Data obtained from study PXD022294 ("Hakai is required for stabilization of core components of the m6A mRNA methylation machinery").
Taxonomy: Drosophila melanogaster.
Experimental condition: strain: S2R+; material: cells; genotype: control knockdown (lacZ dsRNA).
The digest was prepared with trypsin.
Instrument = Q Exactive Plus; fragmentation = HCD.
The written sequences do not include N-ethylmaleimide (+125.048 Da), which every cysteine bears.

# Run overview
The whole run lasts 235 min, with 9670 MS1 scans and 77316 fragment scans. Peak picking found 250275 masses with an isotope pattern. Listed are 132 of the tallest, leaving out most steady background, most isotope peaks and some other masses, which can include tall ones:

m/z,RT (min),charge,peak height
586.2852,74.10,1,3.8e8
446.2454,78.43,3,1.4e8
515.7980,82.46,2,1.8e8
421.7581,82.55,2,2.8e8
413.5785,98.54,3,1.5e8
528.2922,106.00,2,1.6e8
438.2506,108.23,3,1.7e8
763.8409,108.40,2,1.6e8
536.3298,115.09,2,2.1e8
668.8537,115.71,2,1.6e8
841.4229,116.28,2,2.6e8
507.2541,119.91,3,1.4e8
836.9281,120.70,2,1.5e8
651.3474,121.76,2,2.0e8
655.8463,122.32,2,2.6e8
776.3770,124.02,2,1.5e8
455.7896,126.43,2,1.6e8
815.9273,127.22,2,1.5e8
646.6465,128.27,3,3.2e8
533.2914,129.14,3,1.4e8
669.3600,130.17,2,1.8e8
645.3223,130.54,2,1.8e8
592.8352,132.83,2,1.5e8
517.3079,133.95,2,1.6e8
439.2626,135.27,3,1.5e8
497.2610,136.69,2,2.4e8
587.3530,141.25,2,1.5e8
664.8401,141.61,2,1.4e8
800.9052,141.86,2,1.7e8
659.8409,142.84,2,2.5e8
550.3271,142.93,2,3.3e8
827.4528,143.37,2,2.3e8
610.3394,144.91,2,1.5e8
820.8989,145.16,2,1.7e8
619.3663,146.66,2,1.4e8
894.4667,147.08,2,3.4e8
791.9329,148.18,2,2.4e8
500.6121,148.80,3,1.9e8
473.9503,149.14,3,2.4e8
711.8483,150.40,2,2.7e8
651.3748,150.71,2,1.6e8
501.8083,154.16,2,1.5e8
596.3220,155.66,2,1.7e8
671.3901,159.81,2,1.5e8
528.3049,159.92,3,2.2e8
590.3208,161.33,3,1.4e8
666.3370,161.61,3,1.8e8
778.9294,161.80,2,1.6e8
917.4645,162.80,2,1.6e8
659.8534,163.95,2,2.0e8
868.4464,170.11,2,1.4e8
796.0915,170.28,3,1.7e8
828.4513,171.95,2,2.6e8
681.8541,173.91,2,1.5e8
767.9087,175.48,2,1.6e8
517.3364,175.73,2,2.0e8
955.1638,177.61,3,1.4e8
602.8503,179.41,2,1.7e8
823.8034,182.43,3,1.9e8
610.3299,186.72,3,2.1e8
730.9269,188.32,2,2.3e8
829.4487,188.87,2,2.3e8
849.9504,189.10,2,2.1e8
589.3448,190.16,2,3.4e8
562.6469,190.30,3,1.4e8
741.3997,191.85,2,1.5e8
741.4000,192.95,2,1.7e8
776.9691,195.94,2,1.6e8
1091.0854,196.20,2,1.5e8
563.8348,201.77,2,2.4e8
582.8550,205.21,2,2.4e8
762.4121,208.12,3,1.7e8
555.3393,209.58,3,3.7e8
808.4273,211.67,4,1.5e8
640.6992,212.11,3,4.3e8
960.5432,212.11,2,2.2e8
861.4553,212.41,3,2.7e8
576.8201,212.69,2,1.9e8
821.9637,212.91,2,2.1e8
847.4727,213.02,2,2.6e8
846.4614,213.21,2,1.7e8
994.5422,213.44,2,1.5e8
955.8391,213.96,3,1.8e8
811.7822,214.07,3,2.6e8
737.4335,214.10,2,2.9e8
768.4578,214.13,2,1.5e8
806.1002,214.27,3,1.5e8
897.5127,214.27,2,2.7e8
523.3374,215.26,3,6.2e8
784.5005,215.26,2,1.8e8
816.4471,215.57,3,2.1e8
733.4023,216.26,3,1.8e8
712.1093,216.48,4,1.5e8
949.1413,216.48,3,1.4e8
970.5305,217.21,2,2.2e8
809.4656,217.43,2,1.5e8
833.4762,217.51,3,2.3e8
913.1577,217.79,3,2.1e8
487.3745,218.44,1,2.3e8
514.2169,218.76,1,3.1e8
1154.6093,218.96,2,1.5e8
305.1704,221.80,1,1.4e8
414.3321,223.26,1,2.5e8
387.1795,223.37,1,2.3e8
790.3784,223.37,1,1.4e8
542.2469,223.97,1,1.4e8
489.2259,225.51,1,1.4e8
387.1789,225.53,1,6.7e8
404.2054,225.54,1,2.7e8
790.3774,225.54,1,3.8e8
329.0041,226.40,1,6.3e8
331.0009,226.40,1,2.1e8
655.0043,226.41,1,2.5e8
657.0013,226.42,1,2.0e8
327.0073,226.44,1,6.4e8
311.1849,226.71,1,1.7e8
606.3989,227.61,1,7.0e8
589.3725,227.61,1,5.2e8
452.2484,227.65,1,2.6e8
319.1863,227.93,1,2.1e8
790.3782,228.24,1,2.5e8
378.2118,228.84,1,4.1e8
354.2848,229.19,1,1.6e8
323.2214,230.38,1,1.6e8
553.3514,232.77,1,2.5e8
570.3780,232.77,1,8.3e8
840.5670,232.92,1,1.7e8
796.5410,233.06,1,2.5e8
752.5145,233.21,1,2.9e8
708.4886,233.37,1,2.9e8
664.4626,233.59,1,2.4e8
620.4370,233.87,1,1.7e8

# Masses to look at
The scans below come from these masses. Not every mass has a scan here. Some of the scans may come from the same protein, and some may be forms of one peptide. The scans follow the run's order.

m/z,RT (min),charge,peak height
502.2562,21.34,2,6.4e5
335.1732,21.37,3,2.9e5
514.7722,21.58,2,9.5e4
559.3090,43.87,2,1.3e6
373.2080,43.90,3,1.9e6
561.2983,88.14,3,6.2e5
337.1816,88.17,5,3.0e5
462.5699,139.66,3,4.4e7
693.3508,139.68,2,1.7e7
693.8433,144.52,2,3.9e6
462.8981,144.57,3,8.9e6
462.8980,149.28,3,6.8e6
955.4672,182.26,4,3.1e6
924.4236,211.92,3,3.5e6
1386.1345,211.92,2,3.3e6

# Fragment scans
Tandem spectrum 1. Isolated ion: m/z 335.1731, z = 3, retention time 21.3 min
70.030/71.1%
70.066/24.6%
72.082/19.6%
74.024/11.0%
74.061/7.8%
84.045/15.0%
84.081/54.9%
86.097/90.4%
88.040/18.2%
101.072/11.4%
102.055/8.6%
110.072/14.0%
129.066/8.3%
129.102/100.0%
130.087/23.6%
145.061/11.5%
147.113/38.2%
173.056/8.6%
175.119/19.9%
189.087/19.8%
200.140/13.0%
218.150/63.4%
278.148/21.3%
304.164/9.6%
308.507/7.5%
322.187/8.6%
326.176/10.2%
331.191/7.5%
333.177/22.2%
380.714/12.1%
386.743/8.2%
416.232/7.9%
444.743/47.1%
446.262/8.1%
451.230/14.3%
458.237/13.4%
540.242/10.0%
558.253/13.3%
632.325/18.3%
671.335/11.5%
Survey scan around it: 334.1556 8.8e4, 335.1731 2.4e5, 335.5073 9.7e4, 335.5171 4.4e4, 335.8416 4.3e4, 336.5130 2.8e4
Sequence: N(deam)GAKGELDAK [very strong]
From: Filamin-A (cher, Q9VEN1)
Identified fragments: 129.102 = y1-H2O | 86.097 = imm. L/I | 218.150 = y2 | 84.081 = imm. K-NH3 | 444.743 = y9²⁺ | 147.113 = y1 | 130.087 = y1-NH3 | 333.177 = y3 | 632.325 = y6 | 88.040 = a1 | 84.045 = imm. E-H2O | 558.253 = b6 | 200.140 = y2-H2O | 380.714 = y7²⁺ | 671.335 = b7 | 145.061 = a2 | 101.072 = int(GA-CO) | 540.242 = b6-H2O | 173.056 = b2 | 102.055 = imm. E | 129.066 = int(GA) | 446.262 = y4 | 416.232 = y8²⁺ | 74.061 = y1²⁺

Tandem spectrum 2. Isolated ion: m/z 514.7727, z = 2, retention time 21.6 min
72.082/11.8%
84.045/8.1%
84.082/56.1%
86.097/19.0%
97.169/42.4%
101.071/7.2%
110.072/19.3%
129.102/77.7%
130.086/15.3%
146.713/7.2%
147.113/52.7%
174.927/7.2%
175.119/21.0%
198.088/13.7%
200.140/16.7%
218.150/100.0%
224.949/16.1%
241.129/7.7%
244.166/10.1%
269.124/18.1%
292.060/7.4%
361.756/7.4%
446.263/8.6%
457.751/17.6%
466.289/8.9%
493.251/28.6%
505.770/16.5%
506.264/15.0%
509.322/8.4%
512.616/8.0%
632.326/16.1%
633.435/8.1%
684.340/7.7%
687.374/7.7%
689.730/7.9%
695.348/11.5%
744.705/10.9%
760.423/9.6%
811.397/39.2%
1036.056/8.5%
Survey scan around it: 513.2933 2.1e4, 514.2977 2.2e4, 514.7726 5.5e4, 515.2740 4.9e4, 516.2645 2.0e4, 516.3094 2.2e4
Compared with scan 1, the neutral mass is about 25.03 Da heavier. The peaks in common include scan 1's y1, y2, y4 and y6. Moved by the same mass: scan 1's b2 to 198.088.
Sequence: (+26)-NGAKGELDAK [moderate]
From: Filamin-A (cher, Q9VEN1), if the peptide is right
Identified fragments: 218.150 = y2 | 129.102 = y1-H2O | 84.082 = imm. K-NH3 | 147.113 = y1 | 811.397 = b8 | 86.097 = imm. L/I | 269.124 = b3 | 200.140 = y2-H2O | 505.770 = prec-H2O²⁺ | 632.326 = y6 | 130.086 = y1-NH3 | 506.264 = prec-NH3²⁺ | 198.088 = b2 | 760.423 = y7 | 446.263 = y4 | 84.045 = imm. E-H2O | 241.129 = a3

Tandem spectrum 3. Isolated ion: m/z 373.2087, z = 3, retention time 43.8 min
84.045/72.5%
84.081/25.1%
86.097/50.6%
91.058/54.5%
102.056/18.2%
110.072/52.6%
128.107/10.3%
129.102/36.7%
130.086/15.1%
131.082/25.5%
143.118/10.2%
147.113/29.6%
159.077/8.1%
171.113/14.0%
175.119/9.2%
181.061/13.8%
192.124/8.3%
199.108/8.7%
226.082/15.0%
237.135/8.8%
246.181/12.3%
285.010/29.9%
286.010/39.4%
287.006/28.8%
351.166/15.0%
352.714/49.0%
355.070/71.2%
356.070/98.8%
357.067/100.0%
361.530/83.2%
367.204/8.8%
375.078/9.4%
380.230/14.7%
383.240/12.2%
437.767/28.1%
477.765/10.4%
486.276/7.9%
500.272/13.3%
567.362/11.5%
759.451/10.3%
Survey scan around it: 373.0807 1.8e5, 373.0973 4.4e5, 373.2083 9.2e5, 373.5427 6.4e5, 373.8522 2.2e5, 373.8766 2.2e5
Sequence: ENGIHAIHVK [very strong]
From: Filamin-A (cher, Q9VEN1)
Identified fragments: 84.045 = imm. E-H2O | 110.072 = imm. H | 86.097 = imm. L/I | 352.714 = y6²⁺ | 129.102 = y1-H2O | 147.113 = y1 | 437.767 = y8²⁺ | 84.081 = imm. K-NH3 | 102.056 = a1 | 130.086 = y1-NH3 | 226.082 = b2-H2O | 246.181 = y2 | 383.240 = y3 | 567.362 = y5 | 367.204 = prec-H2O³⁺ | 192.124 = y3²⁺ | 486.276 = y9-NH3²⁺

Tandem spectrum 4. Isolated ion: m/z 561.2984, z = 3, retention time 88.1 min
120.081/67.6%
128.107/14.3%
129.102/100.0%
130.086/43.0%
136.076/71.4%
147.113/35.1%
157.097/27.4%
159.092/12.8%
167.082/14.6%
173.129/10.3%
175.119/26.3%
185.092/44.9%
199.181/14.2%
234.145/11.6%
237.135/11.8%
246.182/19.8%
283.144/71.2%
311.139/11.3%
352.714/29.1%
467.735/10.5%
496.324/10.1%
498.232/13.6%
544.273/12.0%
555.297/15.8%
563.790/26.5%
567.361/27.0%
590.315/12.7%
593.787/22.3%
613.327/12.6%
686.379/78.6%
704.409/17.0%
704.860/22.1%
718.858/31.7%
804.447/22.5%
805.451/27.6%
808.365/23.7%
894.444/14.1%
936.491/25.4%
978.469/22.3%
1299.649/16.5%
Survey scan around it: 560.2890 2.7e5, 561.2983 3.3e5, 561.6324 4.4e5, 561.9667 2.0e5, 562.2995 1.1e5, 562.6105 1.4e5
Compared with scan 3, the neutral mass is about 564.27 Da heavier. Shared peaks include that scan's y1, y2, y5 and y6²⁺.
Sequence: FYPREN(deam)GIHAIHVK [strong]
From: Filamin-A (cher, Q9VEN1)
Identified fragments: 129.102 = y1-H2O | 686.379 = y12²⁺ | 136.076 = imm. Y | 283.144 = a2 | 120.081 = imm. F | 130.086 = y1-NH3 | 147.113 = y1 | 718.858 = b12²⁺ | 352.714 = y6²⁺ | 567.361 = y5 | 808.365 = b6 | 593.787 = b10²⁺ | 978.469 = b8 | 246.182 = y2 | 1299.649 = b11 | 555.297 = prec-H2O³⁺ | 498.232 = int(PREN(deam)) | 237.135 = int(HV) | 311.139 = b2 | 496.324 = y4

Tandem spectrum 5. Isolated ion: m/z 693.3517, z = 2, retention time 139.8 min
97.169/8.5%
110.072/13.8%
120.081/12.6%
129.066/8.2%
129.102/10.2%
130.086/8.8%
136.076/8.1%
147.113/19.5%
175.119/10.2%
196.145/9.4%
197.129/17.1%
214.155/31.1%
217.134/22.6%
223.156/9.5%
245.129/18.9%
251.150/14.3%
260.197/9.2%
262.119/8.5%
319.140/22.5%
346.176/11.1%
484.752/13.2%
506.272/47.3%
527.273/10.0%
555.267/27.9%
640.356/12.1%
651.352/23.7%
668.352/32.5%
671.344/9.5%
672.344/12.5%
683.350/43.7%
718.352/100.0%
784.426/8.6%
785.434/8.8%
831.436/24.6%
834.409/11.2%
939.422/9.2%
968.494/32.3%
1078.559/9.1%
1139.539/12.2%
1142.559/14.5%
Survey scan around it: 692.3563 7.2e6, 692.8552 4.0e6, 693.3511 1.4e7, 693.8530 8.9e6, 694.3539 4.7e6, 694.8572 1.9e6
Sequence: FNGVHIPDSPFR [very strong]
From: Filamin-A (cher, Q9VEN1)
Identified fragments: 718.352 = y6 | 506.272 = y4 | 668.352 = b6 | 968.494 = y8 | 555.267 = b5 | 831.436 = y7 | 217.134 = int(PF-CO) | 319.140 = b3 | 245.129 = int(PF) | 251.150 = int(HI) | 110.072 = imm. H | 484.752 = y8²⁺ | 120.081 = imm. F | 640.356 = a6 | 175.119 = y1 | 527.273 = a5 | 223.156 = int(HI-CO) | 262.119 = b2

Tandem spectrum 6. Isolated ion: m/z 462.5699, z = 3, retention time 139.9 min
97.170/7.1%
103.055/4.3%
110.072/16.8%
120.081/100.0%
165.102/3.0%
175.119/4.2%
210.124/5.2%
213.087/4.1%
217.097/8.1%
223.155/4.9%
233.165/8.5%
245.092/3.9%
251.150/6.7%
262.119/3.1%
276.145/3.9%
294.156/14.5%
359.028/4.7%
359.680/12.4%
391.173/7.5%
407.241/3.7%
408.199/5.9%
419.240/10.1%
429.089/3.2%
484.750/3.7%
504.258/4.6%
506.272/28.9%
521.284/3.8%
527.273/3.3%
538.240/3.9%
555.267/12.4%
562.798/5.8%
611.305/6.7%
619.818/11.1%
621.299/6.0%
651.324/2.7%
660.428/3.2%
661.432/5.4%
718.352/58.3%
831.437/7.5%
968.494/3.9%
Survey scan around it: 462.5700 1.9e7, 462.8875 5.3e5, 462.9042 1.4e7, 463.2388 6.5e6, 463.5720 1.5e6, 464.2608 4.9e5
Same neutral mass as scan 5, at another charge and at about the same time. Shared peaks include scan 5's b2, b5, y1, y4, y6, y7, y8 and y8²⁺.
Sequence: FNGVHIPDSPFR [very strong]
From: Filamin-A (cher, Q9VEN1)
Identified fragments: 120.081 = imm. F | 718.352 = y6 | 506.272 = y4 | 110.072 = imm. H | 294.156 = int(GVH) | 359.680 = y6²⁺ | 555.267 = b5 | 619.818 = y11²⁺ | 419.240 = y3 | 831.437 = y7 | 611.305 = y11-NH3²⁺ | 251.150 = int(HI) | 621.299 = y5 | 408.199 = int(NGVH) | 562.798 = y10²⁺ | 210.124 = y3²⁺ | 223.155 = int(HI-CO) | 175.119 = y1 | 213.087 = int(PD) | 538.240 = b5-NH3 | 968.494 = y8 | 245.092 = b2-NH3 | 484.750 = y8²⁺ | 407.241 = int(GVHI) | 527.273 = a5 | 262.119 = b2 | 651.324 = b6-NH3

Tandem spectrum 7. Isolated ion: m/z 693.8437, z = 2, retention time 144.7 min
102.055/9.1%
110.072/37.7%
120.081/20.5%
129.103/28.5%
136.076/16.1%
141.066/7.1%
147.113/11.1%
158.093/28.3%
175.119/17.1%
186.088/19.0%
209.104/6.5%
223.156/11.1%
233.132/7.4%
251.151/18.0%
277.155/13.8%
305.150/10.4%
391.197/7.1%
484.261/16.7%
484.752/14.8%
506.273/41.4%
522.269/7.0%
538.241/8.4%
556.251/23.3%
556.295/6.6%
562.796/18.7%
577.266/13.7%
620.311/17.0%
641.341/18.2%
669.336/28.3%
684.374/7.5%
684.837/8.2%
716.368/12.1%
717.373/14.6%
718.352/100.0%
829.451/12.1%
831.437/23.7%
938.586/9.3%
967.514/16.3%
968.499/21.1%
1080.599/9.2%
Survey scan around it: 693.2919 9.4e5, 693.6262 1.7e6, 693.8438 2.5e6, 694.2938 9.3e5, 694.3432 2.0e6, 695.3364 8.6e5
Relative to scan 5, this peptide measures about 0.98 Da heavier. Recurring here: scan 5's y1, y4, y6, y7, y8 and y8²⁺. Moved by the same mass: that scan's b5 to 556.251, b6 to 669.336.
Sequence: FN(deam)GVHIPDSPFR [very strong]
From: Filamin-A (cher, Q9VEN1)
Identified fragments: 718.352 = y6 | 506.273 = y4 | 110.072 = imm. H | 158.093 = y1-NH3 | 669.336 = b6 | 831.437 = y7 | 556.251 = b5 | 968.499 = y8 | 120.081 = imm. F | 562.796 = y10²⁺ | 641.341 = a6 | 251.151 = int(HI) | 175.119 = y1 | 620.311 = y11²⁺ | 484.752 = y8²⁺ | 223.156 = int(HI-CO) | 538.241 = b5-H2O | 684.837 = prec-H2O²⁺

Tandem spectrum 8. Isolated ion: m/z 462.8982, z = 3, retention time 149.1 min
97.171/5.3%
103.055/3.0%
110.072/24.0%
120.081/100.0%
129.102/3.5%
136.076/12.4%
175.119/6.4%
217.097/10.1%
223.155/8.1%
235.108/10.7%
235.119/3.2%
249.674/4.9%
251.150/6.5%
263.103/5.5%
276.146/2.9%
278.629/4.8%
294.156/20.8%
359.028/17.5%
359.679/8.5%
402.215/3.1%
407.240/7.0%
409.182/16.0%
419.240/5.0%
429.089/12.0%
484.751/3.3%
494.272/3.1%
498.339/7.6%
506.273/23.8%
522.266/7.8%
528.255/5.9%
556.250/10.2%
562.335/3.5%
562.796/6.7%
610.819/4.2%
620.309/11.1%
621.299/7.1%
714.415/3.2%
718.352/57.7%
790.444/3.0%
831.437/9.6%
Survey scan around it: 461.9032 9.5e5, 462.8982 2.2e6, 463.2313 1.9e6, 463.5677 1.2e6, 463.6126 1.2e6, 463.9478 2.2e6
Same neutral mass as scan 7, at another charge, but 4 min later. Shared peaks include scan 7's b5, y1, y4, y6, y7, y8²⁺, y10²⁺ and y11²⁺.
Sequence: FN(deam)GVHIPDSPFR [very strong]
From: Filamin-A (cher, Q9VEN1)
Identified fragments: 120.081 = imm. F | 718.352 = y6 | 110.072 = imm. H | 506.273 = y4 | 294.156 = int(GVH) | 409.182 = int(N(deam)GVH) | 620.309 = y11²⁺ | 235.108 = a2 | 556.250 = b5 | 831.437 = y7 | 359.679 = y6²⁺ | 223.155 = int(HI-CO) | 621.299 = y5 | 407.240 = int(GVHI) | 562.796 = y10²⁺ | 251.150 = int(HI) | 175.119 = y1 | 528.255 = a5 | 263.103 = b2 | 419.240 = y3 | 278.629 = b5²⁺ | 484.751 = y8²⁺ | 402.215 = y3-NH3

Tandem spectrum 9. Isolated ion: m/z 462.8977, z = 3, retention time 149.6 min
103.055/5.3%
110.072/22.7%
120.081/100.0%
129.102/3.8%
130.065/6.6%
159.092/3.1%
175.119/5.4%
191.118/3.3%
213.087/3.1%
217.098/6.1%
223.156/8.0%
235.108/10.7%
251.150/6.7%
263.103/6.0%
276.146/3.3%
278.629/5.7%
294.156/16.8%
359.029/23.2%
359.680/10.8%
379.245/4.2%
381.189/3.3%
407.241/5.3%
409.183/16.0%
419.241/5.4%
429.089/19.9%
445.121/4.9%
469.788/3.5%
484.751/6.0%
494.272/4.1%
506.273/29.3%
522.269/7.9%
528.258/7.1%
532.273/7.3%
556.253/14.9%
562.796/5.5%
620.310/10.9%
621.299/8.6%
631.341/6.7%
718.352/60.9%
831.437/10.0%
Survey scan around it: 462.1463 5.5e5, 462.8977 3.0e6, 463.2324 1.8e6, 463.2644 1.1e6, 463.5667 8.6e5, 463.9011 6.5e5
The same precursor as scan 8 and at about the same time. The peaks in common include scan 8's y4, y5, y6, y6²⁺, y7, y8²⁺, y10²⁺ and y11²⁺.
Sequence: FN(deam)GVHIPDSPFR [very strong]
From: Filamin-A (cher, Q9VEN1)
Identified fragments: 120.081 = imm. F | 718.352 = y6 | 506.273 = y4 | 110.072 = imm. H | 294.156 = int(GVH) | 409.183 = int(N(deam)GVH) | 556.253 = b5 | 620.310 = y11²⁺ | 359.680 = y6²⁺ | 235.108 = a2 | 831.437 = y7 | 621.299 = y5 | 223.156 = int(HI-CO) | 528.258 = a5 | 251.150 = int(HI) | 484.751 = y8²⁺ | 263.103 = b2 | 278.629 = b5²⁺ | 562.796 = y10²⁺ | 175.119 = y1 | 419.241 = y3 | 407.241 = int(GVHI) | 213.087 = int(PD)

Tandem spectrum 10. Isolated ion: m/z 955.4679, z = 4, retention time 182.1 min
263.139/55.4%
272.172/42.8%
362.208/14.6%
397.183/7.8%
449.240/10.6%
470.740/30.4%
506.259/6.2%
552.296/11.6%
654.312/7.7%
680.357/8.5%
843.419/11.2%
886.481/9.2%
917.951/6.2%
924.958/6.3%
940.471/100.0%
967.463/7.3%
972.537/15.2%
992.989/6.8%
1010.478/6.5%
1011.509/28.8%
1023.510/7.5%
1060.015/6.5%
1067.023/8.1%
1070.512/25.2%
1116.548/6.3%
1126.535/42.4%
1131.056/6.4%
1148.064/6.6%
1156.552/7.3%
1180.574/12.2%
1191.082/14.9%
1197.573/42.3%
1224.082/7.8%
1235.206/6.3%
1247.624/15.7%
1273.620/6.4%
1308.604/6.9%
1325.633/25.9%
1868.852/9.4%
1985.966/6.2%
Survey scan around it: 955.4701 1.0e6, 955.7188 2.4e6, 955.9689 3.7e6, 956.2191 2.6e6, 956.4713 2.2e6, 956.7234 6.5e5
Sequence: VYVSPDAGDAHKLEVQQFPQGNIQADAPYQFMVR [strong]
From: Filamin-A (cher, Q9VEN1)
Identified fragments: 940.471 = y7 | 263.139 = b2 | 1126.535 = y9 | 1197.573 = y10 | 470.740 = y7²⁺ | 1011.509 = y8 | 1325.633 = y11 | 1247.624 = b23²⁺ | 1191.082 = b22²⁺ | 362.208 = b3 | 552.296 = y4 | 843.419 = y6 | 449.240 = b4 | 680.357 = y5 | 397.183 = int(PQGN) | 654.312 = y11-H2O²⁺ | 1308.604 = y11-NH3 | 992.989 = b18²⁺ | 1273.620 = prec³⁺ | 917.951 = y16²⁺ | 506.259 = y8²⁺

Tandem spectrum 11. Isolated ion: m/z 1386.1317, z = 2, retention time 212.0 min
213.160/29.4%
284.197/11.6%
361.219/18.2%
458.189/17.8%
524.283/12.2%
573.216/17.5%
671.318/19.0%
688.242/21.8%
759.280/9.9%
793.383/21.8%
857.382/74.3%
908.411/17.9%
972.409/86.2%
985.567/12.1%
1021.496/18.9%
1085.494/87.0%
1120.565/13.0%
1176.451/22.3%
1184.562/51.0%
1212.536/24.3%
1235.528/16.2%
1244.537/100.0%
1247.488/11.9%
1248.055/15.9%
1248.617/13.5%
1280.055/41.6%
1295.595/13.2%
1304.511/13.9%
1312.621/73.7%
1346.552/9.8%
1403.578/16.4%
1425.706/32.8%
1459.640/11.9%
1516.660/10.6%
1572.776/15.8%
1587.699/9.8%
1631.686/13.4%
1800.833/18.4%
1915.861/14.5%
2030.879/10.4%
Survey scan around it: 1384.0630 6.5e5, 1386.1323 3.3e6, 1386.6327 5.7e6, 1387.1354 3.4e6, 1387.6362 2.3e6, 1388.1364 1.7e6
Sequence: IVAPSGTDDDCFIQVIDGEM(ox)YSVR [very strong]
From: Filamin-A (cher, Q9VEN1)
Identified fragments: 1244.537 = y21²⁺ | 1085.494 = y9 | 972.409 = y8 | 857.382 = y7 | 1312.621 = y11 | 1184.562 = y10 | 1280.055 = y22²⁺ | 1425.706 = y12 | 213.160 = b2 | 1212.536 = y21-CH4SO²⁺ | 793.383 = y7-CH4SO | 671.318 = y5 | 1021.496 = y9-CH4SO | 1800.833 = y14 | 361.219 = y3 | 908.411 = y8-CH4SO | 458.189 = int(PSGTD) | 573.216 = int(PSGTDD) | 1235.528 = y21-H2O²⁺ | 1248.055 = y22-CH4SO²⁺ | 1572.776 = y13 | 1915.861 = y15 | 1248.617 = y11-CH4SO | 1295.595 = y11-NH3 | 1120.565 = y10-CH4SO | 524.283 = y4 | 1459.640 = b13 | 284.197 = b3 | 2030.879 = y16 | 1346.552 = b12 | 1587.699 = b14

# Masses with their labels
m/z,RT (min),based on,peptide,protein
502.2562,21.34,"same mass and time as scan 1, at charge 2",N(deam)GAKGELDAK,cher
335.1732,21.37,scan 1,N(deam)GAKGELDAK,cher
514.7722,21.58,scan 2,(+26)-NGAKGELDAK (uncertain),"cher, if the peptide is right"
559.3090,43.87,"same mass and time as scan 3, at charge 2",ENGIHAIHVK,cher
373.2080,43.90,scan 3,ENGIHAIHVK,cher
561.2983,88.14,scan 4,FYPREN(deam)GIHAIHVK,cher
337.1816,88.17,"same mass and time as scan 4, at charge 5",FYPREN(deam)GIHAIHVK,cher
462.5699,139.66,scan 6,FNGVHIPDSPFR,cher
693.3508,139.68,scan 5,FNGVHIPDSPFR,cher
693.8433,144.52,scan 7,FN(deam)GVHIPDSPFR,cher
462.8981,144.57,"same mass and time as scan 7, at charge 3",FN(deam)GVHIPDSPFR,cher
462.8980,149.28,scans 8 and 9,FN(deam)GVHIPDSPFR,cher
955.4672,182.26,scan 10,VYVSPDAGDAHKLEVQQFPQGNIQADAPYQFMVR,cher
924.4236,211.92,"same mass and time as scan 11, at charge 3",IVAPSGTDDDCFIQVIDGEM(ox)YSVR,cher
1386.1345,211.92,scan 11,IVAPSGTDDDCFIQVIDGEM(ox)YSVR,cher

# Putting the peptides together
- Scans 1, 3, 4, 5, 6, 7, 8, 9, 10 and 11: 6 peptides of Filamin-A (cher, Q9VEN1). These scans cover residues 1889-1922 and 1924-1983 of its 2210 residues. Scan 2 may belong here too.